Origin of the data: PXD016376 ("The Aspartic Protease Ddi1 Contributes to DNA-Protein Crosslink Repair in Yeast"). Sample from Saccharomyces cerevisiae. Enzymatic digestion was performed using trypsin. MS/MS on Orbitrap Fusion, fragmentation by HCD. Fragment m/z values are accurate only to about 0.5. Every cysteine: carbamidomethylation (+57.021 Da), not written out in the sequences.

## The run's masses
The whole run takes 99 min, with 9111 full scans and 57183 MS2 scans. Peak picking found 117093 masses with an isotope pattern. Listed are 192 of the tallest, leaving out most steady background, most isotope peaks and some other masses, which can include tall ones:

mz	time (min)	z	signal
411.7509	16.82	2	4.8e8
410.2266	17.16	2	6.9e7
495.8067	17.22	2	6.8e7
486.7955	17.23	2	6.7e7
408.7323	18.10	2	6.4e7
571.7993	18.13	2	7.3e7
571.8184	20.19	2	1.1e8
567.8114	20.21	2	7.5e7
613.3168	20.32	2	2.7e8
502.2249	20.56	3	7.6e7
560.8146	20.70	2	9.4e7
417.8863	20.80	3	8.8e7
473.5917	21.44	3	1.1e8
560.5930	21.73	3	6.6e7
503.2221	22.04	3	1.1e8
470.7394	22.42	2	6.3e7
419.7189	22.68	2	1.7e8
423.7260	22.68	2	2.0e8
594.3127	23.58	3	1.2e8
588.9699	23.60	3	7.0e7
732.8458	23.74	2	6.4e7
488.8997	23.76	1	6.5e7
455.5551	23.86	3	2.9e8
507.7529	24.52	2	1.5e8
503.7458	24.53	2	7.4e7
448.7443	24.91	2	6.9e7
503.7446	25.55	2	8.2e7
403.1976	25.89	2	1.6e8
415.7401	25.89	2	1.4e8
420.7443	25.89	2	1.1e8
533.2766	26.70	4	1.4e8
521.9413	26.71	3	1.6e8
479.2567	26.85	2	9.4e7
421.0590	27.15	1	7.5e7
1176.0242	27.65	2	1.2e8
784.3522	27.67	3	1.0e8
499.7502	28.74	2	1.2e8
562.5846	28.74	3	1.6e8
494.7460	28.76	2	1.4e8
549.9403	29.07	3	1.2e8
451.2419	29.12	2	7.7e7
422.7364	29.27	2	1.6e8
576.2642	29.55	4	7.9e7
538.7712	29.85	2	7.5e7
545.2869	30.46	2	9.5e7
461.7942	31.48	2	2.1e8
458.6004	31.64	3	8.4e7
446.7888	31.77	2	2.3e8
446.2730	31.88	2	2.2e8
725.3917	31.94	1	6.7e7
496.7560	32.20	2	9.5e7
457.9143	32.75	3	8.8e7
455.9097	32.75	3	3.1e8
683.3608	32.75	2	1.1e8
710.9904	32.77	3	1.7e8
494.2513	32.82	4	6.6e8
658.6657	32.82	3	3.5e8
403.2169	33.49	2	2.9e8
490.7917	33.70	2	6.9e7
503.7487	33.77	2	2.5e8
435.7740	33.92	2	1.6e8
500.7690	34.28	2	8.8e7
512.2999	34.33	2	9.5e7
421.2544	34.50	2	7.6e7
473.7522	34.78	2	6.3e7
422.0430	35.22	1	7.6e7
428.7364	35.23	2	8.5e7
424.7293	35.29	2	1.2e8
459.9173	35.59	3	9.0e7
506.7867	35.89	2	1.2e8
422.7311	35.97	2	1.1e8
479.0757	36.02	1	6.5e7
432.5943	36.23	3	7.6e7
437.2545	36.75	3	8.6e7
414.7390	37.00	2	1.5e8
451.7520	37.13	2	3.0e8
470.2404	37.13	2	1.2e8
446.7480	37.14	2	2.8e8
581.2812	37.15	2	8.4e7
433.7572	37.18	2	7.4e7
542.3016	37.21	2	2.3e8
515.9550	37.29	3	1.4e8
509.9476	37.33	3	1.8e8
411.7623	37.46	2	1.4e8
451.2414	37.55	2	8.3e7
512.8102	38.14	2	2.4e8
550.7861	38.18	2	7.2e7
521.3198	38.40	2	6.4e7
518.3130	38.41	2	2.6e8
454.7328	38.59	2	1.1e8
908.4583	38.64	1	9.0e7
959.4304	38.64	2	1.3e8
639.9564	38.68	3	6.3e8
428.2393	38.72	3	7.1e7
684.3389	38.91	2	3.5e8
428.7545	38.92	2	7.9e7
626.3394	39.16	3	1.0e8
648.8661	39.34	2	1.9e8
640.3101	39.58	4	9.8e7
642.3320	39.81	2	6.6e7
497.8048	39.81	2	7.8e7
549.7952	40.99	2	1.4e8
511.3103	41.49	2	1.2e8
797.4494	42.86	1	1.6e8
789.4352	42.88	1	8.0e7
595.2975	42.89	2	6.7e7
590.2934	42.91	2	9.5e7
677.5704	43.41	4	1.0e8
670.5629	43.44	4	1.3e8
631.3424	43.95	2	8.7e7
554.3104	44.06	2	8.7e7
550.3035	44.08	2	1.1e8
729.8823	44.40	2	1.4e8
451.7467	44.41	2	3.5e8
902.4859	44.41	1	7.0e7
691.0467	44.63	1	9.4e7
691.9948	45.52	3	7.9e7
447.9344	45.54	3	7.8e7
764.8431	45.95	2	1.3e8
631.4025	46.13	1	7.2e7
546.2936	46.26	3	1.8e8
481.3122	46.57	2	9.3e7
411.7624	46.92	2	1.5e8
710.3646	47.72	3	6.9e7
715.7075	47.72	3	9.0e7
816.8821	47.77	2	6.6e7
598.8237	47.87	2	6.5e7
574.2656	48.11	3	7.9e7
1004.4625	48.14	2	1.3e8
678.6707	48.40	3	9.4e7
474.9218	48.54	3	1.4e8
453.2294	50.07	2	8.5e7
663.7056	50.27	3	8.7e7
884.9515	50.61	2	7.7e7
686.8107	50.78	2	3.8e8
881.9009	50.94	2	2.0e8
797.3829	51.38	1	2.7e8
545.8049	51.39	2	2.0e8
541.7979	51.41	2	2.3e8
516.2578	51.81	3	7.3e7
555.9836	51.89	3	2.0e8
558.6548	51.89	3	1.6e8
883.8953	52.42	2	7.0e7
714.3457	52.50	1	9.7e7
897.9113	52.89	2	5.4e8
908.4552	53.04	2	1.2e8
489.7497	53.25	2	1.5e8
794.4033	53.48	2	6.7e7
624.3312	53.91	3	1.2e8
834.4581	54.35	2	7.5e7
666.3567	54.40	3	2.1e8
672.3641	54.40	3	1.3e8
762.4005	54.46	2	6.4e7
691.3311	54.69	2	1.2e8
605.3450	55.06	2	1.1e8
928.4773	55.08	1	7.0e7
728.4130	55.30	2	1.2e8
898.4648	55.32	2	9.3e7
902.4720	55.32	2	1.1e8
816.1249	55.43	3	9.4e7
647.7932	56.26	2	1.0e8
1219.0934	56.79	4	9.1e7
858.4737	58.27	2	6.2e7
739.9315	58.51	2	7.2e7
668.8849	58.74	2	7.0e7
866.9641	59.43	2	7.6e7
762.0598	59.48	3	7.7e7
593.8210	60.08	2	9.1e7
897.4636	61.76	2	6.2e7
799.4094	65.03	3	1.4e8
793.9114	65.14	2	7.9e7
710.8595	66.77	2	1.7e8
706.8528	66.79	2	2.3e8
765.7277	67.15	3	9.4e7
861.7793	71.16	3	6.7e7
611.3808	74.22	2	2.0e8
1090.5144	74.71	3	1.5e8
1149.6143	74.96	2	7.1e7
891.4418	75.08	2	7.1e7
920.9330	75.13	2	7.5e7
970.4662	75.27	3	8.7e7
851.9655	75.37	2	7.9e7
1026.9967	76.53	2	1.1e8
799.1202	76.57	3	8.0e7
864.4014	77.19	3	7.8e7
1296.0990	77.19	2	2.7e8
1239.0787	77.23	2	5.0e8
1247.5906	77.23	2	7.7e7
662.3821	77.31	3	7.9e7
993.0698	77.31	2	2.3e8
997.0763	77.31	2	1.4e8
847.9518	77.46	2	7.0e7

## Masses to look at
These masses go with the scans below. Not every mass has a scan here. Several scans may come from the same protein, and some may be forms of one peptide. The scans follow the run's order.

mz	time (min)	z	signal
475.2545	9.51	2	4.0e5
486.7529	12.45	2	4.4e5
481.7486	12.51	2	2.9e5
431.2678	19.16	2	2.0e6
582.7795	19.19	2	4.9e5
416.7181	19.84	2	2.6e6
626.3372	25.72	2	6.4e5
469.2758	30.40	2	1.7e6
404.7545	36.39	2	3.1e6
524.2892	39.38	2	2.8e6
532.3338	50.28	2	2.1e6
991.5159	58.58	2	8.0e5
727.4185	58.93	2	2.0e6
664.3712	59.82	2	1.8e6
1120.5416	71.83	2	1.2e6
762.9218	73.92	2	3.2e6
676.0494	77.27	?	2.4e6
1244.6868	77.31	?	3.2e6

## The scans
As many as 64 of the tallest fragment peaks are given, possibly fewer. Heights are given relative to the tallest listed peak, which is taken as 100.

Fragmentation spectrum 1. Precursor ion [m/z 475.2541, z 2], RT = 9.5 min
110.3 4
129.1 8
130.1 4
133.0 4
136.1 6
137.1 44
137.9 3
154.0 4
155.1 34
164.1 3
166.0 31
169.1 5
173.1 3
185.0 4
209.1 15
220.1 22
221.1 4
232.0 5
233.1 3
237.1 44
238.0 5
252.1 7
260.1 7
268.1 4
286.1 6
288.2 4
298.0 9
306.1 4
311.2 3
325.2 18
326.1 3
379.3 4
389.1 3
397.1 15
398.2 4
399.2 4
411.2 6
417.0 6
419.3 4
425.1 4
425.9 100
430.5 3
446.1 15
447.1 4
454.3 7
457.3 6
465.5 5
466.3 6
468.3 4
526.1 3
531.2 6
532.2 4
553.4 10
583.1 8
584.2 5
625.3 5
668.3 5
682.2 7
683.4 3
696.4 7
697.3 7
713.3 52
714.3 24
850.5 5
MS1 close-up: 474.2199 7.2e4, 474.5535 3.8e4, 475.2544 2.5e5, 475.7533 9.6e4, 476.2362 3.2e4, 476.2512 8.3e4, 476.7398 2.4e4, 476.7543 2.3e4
Peak identities:
ion	m/z
y(1)-H2O	137.1
y(1)	155.1
a(2)	209.1
b(2)-NH3	220.1
b(2)	237.1
y(2)	268.1
y(3)	325.2
b(3)	397.1
b(3) isotope	398.2
y(7)²⁺	425.9
y(4)	454.3
y(5)	553.4
b(5)	625.3
b(6)	682.2
b(6) isotope	683.4
y(6)-NH3	696.4
y(6)	713.3
y(6) isotope	714.3
y(7)	850.5
Best candidate: VHCVEGIK(+8) (prob. 99%)
Protein: Fumarate hydratase, mitochondrial (FUM1, P08417)

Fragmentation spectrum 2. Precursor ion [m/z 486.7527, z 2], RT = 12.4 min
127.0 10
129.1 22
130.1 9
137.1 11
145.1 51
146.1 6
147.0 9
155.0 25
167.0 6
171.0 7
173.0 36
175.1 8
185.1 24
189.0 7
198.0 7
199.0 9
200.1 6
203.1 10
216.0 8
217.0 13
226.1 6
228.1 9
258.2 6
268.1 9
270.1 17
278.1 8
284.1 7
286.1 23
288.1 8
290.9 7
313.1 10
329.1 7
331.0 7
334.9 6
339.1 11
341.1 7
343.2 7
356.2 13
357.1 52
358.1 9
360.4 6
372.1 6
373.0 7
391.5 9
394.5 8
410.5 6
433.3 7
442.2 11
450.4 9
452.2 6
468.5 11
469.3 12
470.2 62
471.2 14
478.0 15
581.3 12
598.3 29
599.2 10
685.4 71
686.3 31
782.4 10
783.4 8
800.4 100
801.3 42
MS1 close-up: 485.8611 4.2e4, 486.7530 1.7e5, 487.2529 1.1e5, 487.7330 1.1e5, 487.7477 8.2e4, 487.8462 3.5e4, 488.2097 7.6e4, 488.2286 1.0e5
Peak identities:
ion	m/z
a(2)	145.1
b(2)-H2O	155.0
y(1)-H2O	167.0
b(2)	173.0
y(1)	185.1
y(2)-H2O	268.1
b(3)-H2O	270.1
y(2)	286.1
b(3)	288.1
y(3)-H2O	339.1
y(6)²⁺	343.2
y(3)	357.1
y(3) isotope	358.1
y(4)-H2O	452.2
y(4)	470.2
y(4) isotope	471.2
y(5)-NH3	581.3
y(5)	598.3
y(6)	685.4
y(6) isotope	686.3
y(7)-H2O	782.4
y(7)	800.4
y(7) isotope	801.3
Best candidate: ATDSQLATR(+10) (prob. 99%)
Protein: V-type proton ATPase subunit H (VMA13, P41807)

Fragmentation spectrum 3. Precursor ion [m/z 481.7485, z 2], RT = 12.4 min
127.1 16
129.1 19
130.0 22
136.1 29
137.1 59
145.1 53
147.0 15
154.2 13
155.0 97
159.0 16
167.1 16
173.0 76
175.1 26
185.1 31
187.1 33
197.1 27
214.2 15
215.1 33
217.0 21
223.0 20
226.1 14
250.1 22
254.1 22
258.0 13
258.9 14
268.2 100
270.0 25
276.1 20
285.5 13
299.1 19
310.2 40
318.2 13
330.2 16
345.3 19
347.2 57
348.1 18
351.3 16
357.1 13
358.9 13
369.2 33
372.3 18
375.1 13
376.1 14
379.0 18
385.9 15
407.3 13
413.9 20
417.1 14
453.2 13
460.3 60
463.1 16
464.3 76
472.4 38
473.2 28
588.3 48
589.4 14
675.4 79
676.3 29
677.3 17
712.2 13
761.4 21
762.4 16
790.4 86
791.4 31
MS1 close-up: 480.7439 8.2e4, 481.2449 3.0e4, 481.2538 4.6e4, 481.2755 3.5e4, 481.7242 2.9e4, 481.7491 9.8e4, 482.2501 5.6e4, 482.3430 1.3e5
Relative to scan 2, the neutral mass is about 10.01 Da lighter. The peaks in common include scan 2's b(2). Moved by the same mass: scan 2's y(1) to 175.1, y(2) to 276.1, y(3) to 347.2, y(4) to 460.3, y(5) to 588.3.
Peak identities:
ion	m/z
a(2)	145.1
b(2)-H2O	155.0
b(2)	173.0
y(1)	175.1
b(3)-H2O	270.0
y(2)	276.1
y(3)	347.2
b(4)-H2O	357.1
b(4)	375.1
y(4)	460.3
prec-H2O²⁺	472.4
y(5)	588.3
y(5) isotope	589.4
y(6)	675.4
y(6) isotope	676.3
y(7)	790.4
y(7) isotope	791.4
Best candidate: ATDSQLATR (prob. 99%)
Protein: V-type proton ATPase subunit H (VMA13, P41807)

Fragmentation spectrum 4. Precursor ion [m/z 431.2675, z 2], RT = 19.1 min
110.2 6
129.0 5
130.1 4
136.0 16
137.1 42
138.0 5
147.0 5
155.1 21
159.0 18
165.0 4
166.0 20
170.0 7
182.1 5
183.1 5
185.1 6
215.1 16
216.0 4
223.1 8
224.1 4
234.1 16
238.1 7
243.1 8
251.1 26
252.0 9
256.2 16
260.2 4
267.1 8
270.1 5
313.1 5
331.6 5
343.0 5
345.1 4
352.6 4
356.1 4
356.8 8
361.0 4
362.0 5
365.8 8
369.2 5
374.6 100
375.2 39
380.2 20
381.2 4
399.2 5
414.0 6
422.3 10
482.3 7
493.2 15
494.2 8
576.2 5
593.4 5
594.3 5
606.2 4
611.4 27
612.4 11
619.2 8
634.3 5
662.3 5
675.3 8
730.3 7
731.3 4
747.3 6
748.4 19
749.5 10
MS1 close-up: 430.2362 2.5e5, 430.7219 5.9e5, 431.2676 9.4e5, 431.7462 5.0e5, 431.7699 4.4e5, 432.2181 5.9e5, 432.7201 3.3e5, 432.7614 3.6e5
Peak identities:
ion	m/z
y(1)-H2O	137.1
y(1)	155.1
a(2)	223.1
b(2)-NH3	234.1
y(2)-H2O	238.1
b(2)	251.1
y(2)	256.2
y(3)	369.2
y(6)²⁺	374.6
b(3)	380.2
b(3) isotope	381.2
prec-H2O²⁺	422.3
y(4)	482.3
b(4)	493.2
y(5)-H2O	593.4
b(5)	606.2
y(5)	611.4
y(5) isotope	612.4
y(6)-H2O	730.3
y(6)	748.4
y(6) isotope	749.5
Best candidate: IHELLTK(+8) (prob. 99%)
Protein: Fumarate hydratase, mitochondrial (FUM1, P08417)

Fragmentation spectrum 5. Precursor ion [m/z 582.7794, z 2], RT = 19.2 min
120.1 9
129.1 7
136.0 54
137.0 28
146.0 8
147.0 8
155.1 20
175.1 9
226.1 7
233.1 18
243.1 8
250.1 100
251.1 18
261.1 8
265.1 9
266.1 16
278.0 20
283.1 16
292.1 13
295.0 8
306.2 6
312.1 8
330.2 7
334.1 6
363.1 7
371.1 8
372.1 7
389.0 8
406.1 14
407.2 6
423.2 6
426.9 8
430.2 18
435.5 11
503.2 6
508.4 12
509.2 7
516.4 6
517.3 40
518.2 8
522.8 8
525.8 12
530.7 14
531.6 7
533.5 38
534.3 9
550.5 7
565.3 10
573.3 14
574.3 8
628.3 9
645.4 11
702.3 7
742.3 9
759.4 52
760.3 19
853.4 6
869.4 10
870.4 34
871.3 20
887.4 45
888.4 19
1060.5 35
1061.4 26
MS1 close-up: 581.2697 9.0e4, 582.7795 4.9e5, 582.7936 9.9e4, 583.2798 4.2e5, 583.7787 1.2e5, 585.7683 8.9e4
Peak identities:
ion	m/z
Imm-F	120.1
Imm-Y	136.0
y(1)	155.1
a(2)	250.1
b(2)-NH3	261.1
y(2)-H2O	265.1
y(2)-NH3	266.1
b(2)	278.0
y(2)	283.1
y(6)-H2O²⁺	371.1
b(3)	406.1
y(3)	430.2
b(4)-NH3	503.2
y(4)	517.3
y(4) isotope	518.2
y(8)²⁺	525.8
y(5)	645.4
y(6)-NH3	742.3
y(6)	759.4
y(6) isotope	760.3
y(7)-H2O	869.4
y(7)-NH3	870.4
y(7)-NH3 isotope	871.3
y(7)	887.4
y(7) isotope	888.4
Best candidate: NYQNQSFQK(+8) (prob. 99%)
Protein: S-adenosylmethionine decarboxylase proenzyme (SPE2, P21182)

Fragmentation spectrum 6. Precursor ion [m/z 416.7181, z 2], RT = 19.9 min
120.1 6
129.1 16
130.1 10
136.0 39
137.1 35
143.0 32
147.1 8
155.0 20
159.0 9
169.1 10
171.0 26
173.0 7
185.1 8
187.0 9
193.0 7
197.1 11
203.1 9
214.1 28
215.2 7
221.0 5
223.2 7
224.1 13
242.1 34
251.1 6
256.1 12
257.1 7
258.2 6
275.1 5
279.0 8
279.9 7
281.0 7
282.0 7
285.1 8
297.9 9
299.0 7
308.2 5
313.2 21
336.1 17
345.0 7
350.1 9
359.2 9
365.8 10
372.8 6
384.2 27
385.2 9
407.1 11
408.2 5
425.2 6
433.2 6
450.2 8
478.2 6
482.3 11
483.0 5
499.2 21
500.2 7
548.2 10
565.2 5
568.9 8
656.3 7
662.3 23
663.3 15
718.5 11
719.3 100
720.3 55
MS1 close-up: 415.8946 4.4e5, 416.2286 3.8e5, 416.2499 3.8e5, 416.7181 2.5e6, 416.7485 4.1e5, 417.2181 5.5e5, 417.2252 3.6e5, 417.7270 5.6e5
Peak identities:
ion	m/z
Imm-Y	136.0
a(2)	143.0
y(1)	155.0
b(2)	171.0
y(2)-H2O	224.1
y(2)	242.1
y(3)	313.2
y(4)	384.2
y(4) isotope	385.2
y(5)	499.2
y(5) isotope	500.2
y(6)	662.3
y(7)	719.3
y(7) isotope	720.3
Best candidate: IGYDAASK(+8) (prob. 99%)
Protein: Fumarate hydratase, mitochondrial (FUM1, P08417)

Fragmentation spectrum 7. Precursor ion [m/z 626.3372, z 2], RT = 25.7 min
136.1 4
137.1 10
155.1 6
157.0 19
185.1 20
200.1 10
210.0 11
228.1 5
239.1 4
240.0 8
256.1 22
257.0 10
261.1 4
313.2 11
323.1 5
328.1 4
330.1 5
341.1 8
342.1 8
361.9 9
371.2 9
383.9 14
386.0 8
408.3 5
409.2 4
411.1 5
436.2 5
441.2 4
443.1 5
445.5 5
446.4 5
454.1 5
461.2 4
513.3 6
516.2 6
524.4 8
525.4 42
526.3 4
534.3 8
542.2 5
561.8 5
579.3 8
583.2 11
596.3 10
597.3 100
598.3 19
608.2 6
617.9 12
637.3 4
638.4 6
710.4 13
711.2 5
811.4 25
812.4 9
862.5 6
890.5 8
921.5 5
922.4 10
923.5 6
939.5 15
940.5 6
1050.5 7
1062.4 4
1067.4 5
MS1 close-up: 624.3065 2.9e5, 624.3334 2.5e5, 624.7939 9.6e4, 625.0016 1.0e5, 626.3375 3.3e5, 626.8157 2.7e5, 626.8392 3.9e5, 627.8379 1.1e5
Peak identities:
ion	m/z
y(1)-H2O	137.1
y(1)	155.1
a(2)	157.0
b(2)	185.1
y(2)-NH3	239.1
y(2)	256.1
b(3)	313.2
y(3)	371.2
b(4)	441.2
y(9)-H2O²⁺	525.4
y(9)²⁺	534.3
b(5)	542.2
y(5)-H2O	579.3
y(5)	597.3
y(5) isotope	598.3
b(6)-H2O	637.3
b(6)-NH3	638.4
y(6)	710.4
y(6) isotope	711.2
y(7)	811.4
y(7) isotope	812.4
y(8)-H2O	921.5
y(8)-NH3	922.4
y(8)-NH3 isotope	923.5
y(8)	939.5
y(8) isotope	940.5
y(9)-NH3	1050.5
Best candidate: LAQQTIPEDTK(+8) (prob. 99%)
Protein: Small ribosomal subunit protein uS5m (MRPS5, P33759)

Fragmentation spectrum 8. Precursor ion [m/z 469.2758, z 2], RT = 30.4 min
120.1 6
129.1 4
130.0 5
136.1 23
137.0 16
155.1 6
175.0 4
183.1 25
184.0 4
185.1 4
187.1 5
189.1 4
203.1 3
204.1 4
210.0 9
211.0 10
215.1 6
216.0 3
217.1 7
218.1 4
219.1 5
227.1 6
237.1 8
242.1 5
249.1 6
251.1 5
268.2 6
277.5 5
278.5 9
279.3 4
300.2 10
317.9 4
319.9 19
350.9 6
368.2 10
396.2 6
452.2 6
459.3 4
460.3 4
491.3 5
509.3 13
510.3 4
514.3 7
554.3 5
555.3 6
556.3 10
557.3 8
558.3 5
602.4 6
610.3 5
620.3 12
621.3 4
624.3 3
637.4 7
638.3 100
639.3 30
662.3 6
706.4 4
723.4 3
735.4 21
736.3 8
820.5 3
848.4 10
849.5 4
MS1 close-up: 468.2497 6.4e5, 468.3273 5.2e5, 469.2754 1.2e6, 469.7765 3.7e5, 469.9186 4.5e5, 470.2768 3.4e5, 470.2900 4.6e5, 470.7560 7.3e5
Peak identities:
ion	m/z
y(2)-H2O	185.1
y(2)	203.1
y(3)	300.2
b(6)²⁺	319.9
a(4) or b(7)²⁺	368.2
b(4)	396.2
b(5)-H2O	491.3
b(5)	509.3
b(5) isotope	510.3
a(6)	610.3
b(6)-H2O	620.3
b(6)	638.3
b(6) isotope	639.3
b(7)	735.4
b(7) isotope	736.3
b(8)	848.4
b(8) isotope	849.5
Best candidate: K(+8)GTTLEPIA (prob. 99%)
Protein: Eukaryotic translation initiation factor 2 subunit gamma (GCD11, P32481)

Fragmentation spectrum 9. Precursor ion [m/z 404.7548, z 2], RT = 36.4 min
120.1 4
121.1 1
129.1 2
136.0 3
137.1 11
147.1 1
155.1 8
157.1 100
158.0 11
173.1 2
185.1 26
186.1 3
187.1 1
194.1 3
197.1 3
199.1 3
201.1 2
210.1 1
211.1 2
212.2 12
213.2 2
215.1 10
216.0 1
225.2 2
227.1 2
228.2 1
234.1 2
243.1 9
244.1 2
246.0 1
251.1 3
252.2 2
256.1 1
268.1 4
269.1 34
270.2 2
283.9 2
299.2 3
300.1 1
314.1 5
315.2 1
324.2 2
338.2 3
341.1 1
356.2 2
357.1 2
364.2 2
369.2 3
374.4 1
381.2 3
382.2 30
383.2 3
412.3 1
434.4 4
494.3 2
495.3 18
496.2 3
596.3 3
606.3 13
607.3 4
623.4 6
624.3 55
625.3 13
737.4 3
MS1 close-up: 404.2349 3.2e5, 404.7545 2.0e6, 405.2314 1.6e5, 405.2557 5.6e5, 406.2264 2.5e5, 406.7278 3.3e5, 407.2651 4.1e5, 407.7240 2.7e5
Peak identities:
ion	m/z
y(1)-H2O	137.1
y(1)	155.1
a(2)	157.1
b(2)	185.1
y(2)-H2O	194.1
y(2)	212.2
y(3)-H2O	251.1
y(3)	269.1
b(3)	314.1
y(7)²⁺	369.2
y(4)	382.2
y(4) isotope	383.2
y(5)	495.3
y(5) isotope	496.2
y(6)-H2O	606.3
y(6)	624.3
y(6) isotope	625.3
y(7)	737.4
Best candidate: AIEILGGK(+8) (prob. 99%)
Protein: Fumarate hydratase, mitochondrial (FUM1, P08417)

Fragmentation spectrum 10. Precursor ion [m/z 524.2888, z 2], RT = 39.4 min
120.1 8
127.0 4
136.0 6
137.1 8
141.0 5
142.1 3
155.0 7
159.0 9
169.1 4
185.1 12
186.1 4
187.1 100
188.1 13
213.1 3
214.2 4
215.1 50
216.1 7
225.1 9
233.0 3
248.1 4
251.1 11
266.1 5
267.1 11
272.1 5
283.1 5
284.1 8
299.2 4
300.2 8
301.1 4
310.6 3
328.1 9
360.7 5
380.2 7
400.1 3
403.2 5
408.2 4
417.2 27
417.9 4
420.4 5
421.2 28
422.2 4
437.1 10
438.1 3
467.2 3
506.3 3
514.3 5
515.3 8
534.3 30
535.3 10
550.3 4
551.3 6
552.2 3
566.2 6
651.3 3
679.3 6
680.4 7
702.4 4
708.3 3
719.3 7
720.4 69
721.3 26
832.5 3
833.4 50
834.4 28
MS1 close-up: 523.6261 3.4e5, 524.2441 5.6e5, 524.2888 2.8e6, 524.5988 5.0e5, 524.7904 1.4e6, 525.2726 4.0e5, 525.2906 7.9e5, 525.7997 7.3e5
Peak identities:
ion	m/z
y(1)-H2O	137.1
y(1)	155.0
Imm-W	159.0
a(2)	187.1
b(2)	215.1
y(2)-H2O	266.1
y(2)-NH3	267.1
y(2)	284.1
a(3)	300.2
b(3)	328.1
y(5)²⁺	360.7
y(3)-H2O	403.2
y(6)²⁺	417.2
y(3)	421.2
y(3) isotope	422.2
b(4)	514.3
y(4)	534.3
y(4) isotope	535.3
y(5)-H2O	702.4
y(5)	720.4
y(5) isotope	721.3
y(6)	833.4
y(6) isotope	834.4
Best candidate: DVIWLHEK(+8) (prob. 99%)
Protein: V-type proton ATPase subunit H (VMA13, P41807)

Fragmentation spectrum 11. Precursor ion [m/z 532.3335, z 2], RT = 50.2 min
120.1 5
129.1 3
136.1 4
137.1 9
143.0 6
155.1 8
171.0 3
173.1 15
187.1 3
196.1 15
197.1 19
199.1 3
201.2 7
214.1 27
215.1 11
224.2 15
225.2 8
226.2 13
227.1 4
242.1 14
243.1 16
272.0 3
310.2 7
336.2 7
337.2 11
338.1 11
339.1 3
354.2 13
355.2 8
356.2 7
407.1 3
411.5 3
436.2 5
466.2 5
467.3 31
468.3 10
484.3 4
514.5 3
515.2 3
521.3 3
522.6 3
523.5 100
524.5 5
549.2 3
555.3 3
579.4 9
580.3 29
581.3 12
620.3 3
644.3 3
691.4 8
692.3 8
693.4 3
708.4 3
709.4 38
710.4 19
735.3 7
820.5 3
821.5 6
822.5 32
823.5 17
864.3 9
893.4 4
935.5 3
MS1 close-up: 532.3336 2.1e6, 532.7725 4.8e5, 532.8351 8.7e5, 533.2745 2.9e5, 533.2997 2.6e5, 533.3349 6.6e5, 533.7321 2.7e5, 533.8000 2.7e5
Peak identities:
ion	m/z
y(1)-H2O	137.1
y(1)	155.1
a(2)	214.1
b(2)-H2O	224.2
y(2)	226.2
b(2)	242.1
y(3)-H2O	336.2
b(3)-H2O or y(3)-NH3	337.2
y(3)	354.2
b(3)	355.2
b(4)-H2O	466.2
y(4)	467.3
b(4)	484.3
prec-H2O²⁺	523.5
b(5)-H2O	579.4
y(5)	580.3
y(5) isotope	581.3
y(6)-H2O	691.4
y(6)	709.4
b(7)-H2O	820.5
b(7)-NH3	821.5
y(7)	822.5
y(7) isotope	823.5
y(8)	935.5
Best candidate: QLIELLQAK(+8) (prob. 99%)
Protein: V-type proton ATPase subunit H (VMA13, P41807)

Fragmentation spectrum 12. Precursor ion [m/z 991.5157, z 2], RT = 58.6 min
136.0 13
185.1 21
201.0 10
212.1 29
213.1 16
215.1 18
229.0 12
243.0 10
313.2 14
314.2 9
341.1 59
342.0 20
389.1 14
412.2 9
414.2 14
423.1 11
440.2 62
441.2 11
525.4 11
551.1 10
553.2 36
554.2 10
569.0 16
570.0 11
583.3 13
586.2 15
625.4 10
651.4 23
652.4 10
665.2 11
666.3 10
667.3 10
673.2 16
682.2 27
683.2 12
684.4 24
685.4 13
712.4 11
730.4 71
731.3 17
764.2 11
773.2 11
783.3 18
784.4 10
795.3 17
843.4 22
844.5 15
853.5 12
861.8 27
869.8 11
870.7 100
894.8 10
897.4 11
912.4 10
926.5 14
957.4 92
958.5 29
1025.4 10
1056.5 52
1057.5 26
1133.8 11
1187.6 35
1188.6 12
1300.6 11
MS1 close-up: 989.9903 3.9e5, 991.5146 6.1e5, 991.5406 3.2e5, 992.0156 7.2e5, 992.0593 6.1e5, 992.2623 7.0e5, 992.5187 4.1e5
Peak identities:
ion	m/z
y(1)	185.1
a(2)	215.1
b(2)	243.0
y(3)	313.2
y(4)	414.2
b(5)	583.3
y(6)	586.2
b(6)-NH3	665.2
y(7)	673.2
b(6)	682.2
b(6) isotope	683.2
y(8)	730.4
y(8) isotope	731.3
b(7)	795.3
y(9)	843.4
y(9) isotope	844.5
y(17)²⁺	870.7
b(8)	926.5
y(10)	957.4
y(10) isotope	958.5
b(9)	1025.4
y(11)	1056.5
y(11) isotope	1057.5
y(12)	1187.6
y(12) isotope	1188.6
y(13)	1300.6
Best candidate: LEPNEVLMVNIGSTATGAR(+10) (prob. 99%)
Protein: Eukaryotic translation initiation factor 2 subunit gamma (GCD11, P32481)

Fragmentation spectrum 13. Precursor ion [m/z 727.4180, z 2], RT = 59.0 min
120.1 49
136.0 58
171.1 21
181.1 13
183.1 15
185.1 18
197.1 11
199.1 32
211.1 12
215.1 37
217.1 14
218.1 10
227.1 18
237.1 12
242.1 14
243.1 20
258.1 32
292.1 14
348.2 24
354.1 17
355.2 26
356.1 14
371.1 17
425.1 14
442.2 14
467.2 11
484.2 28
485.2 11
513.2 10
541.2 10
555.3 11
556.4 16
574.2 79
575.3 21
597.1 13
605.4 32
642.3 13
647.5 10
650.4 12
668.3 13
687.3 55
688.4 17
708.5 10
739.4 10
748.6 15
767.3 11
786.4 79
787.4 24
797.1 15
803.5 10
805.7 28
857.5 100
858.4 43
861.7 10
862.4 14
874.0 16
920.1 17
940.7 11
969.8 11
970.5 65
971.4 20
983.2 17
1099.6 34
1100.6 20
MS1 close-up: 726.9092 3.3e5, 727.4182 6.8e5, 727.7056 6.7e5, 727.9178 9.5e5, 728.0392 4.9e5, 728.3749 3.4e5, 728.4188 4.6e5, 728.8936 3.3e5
Peak identities:
ion	m/z
Imm-Y	136.0
y(1)	185.1
a(2)	199.1
b(2)	227.1
y(2)	348.2
b(3)	355.2
b(4)-NH3	467.2
b(4)	484.2
b(4) isotope	485.2
y(4)	574.2
y(4) isotope	575.3
y(10)-H2O²⁺	605.4
b(6)-H2O	650.4
b(6)	668.3
y(5)	687.3
y(5) isotope	688.4
a(7)	739.4
b(7)	767.3
y(6)	786.4
y(6) isotope	787.4
y(7)	857.5
y(7) isotope	858.4
b(8)-H2O	862.4
y(8)	970.5
y(8) isotope	971.4
y(9)	1099.6
y(9) isotope	1100.6
Best candidate: LLQELAVIPEYR(+10) (prob. 99%)
Protein: V-type proton ATPase subunit H (VMA13, P41807)

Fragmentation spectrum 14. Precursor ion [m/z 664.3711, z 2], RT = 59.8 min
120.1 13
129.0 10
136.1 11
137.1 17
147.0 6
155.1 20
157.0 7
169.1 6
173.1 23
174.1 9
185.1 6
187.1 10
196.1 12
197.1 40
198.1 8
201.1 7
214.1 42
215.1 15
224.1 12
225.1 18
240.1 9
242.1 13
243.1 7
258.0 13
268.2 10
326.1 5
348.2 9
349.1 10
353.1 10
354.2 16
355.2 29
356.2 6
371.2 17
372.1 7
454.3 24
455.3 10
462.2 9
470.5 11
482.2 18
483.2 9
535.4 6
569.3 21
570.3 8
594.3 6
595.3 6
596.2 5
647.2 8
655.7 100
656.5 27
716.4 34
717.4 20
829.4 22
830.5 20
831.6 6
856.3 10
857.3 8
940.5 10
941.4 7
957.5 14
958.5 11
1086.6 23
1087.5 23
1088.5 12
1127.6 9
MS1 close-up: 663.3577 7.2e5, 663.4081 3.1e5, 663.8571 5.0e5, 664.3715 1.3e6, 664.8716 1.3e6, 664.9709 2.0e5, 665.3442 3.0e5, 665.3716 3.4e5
Peak identities:
ion	m/z
Imm-F	120.1
y(1)-H2O	137.1
y(1)	155.1
a(2)	214.1
b(2)-H2O	224.1
b(2)-NH3	225.1
b(2)	242.1
y(2)	268.2
b(3)-H2O	353.1
b(3)-NH3	354.2
y(3)	355.2
y(3) isotope	356.2
b(3)	371.2
y(4)	454.3
y(4) isotope	455.3
b(4)-NH3	482.2
y(5)	569.3
y(5) isotope	570.3
b(5)-H2O	594.3
b(5)-NH3	595.3
prec-H2O²⁺	655.7
y(6)	716.4
y(6) isotope	717.4
y(7)	829.4
b(7)-H2O	856.3
y(8)-NH3	940.5
y(8)-NH3 isotope	941.4
y(8)	957.5
y(8) isotope	958.5
y(9)	1086.6
Best candidate: QLEQLFDVSLK(+8) (prob. 99%)
Protein: V-type proton ATPase subunit H (VMA13, P41807)

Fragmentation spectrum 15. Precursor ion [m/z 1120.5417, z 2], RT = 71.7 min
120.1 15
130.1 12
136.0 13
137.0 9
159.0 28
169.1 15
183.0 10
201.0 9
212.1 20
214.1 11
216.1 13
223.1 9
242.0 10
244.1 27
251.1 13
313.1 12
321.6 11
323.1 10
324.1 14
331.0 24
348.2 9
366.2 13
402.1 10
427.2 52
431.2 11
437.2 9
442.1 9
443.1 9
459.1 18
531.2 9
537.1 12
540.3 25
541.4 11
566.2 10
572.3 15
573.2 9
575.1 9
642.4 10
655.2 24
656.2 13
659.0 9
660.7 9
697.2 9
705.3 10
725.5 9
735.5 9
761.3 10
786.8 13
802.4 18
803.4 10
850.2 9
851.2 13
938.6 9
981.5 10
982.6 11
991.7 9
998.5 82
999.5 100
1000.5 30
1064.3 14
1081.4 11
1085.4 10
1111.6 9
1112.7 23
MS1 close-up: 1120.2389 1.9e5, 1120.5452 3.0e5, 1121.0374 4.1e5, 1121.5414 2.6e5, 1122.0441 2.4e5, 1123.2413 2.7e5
Peak identities:
ion	m/z
Imm-F	120.1
Imm-Y	136.0
Imm-W	159.0
y(2)	212.1
a(2)	216.1
b(2)	244.1
b(3)-H2O	313.1
b(3)	331.0
y(4)	427.2
y(5)	540.3
y(5) isotope	541.4
y(6)	655.2
y(6) isotope	656.2
y(7)	802.4
y(7) isotope	803.4
y(9)-NH3	981.5
y(9)	998.5
y(18)²⁺	999.5
y(10)	1111.6
Best candidate: GWSYASFESNIPVFDISQGK(+8) (prob. 90%)
Protein: S-adenosylmethionine decarboxylase proenzyme (SPE2, P21182)

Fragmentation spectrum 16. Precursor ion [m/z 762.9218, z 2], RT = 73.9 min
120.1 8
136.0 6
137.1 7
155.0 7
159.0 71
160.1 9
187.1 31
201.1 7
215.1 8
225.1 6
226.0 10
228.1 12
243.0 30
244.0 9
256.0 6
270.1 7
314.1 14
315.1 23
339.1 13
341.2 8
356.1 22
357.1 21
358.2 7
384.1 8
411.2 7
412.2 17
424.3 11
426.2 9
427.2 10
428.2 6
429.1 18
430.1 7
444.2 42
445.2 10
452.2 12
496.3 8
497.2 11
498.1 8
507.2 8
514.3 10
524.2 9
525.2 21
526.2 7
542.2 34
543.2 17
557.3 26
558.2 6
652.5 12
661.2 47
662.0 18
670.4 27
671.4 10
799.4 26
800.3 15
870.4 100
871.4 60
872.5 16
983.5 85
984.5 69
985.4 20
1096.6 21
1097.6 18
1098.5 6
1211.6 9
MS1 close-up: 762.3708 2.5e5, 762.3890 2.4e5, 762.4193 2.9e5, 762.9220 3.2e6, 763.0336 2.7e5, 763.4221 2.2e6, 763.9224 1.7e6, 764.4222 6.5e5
Peak identities:
ion	m/z
y(1)-H2O	137.1
y(1)	155.0
a(2)	159.0
b(2)	187.1
y(2)	270.1
b(3)	315.1
y(3)-H2O	339.1
y(3)	357.1
y(3) isotope	358.2
b(4)-H2O	411.2
b(4)-NH3	412.2
y(4)-H2O	426.2
y(4)-NH3	427.2
b(4)	429.1
b(4) isotope	430.1
y(4)	444.2
y(4) isotope	445.2
a(5)	514.3
b(5)-H2O	524.2
b(5)-NH3	525.2
b(5)-NH3 isotope	526.2
b(5)	542.2
y(5)	557.3
y(5) isotope	558.2
y(6)	670.4
y(6) isotope	671.4
y(7)	799.4
y(7) isotope	800.3
y(8)	870.4
y(8) isotope	871.4
y(9)	983.5
y(10)	1096.6
y(10) isotope	1097.6
Best candidate: SVQNLIAELLSSDK(+8) (prob. 99%)
Protein: V-type proton ATPase subunit H (VMA13, P41807)

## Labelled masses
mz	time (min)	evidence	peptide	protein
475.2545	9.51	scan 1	VHCVEGIK(+8)	FUM1
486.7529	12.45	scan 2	ATDSQLATR(+10)	VMA13
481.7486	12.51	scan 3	ATDSQLATR	VMA13
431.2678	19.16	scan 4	IHELLTK(+8)	FUM1
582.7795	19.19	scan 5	NYQNQSFQK(+8)	SPE2
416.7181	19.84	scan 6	IGYDAASK(+8)	FUM1
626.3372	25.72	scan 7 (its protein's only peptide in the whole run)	LAQQTIPEDTK(+8)	MRPS5 (rests on one peptide)
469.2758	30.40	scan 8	K(+8)GTTLEPIA	GCD11
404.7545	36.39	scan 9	AIEILGGK(+8)	FUM1
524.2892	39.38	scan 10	DVIWLHEK(+8)	VMA13
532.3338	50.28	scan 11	QLIELLQAK(+8)	VMA13
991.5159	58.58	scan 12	LEPNEVLMVNIGSTATGAR(+10)	GCD11
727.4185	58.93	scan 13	LLQELAVIPEYR(+10)	VMA13
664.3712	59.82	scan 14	QLEQLFDVSLK(+8)	VMA13
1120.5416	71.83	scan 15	GWSYASFESNIPVFDISQGK(+8)	SPE2
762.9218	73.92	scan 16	SVQNLIAELLSSDK(+8)	VMA13
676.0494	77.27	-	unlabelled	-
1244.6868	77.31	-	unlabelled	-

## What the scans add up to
- Scans 1, 4, 6 and 9: 4 peptides of Fumarate hydratase, mitochondrial (FUM1, P08417). These scans cover residues 140-147, 410-417, 423-429 and 441-448 of its 488 residues.
- Scans 2, 3, 10, 11, 13, 14 and 16: 6 peptides of V-type proton ATPase subunit H (VMA13, P41807). These scans cover residues 95-108, 123-133, 189-208, 221-229 and 397-405 of its 478 residues.
- Scans 5 and 15: 2 peptides of S-adenosylmethionine decarboxylase proenzyme (SPE2, P21182). These scans cover residues 307-326 and 353-361 of its 396 residues.
- Scans 8 and 12: 2 peptides of Eukaryotic translation initiation factor 2 subunit gamma (GCD11, P32481). These scans cover residues 456-474 and 519-527 of its 527 residues.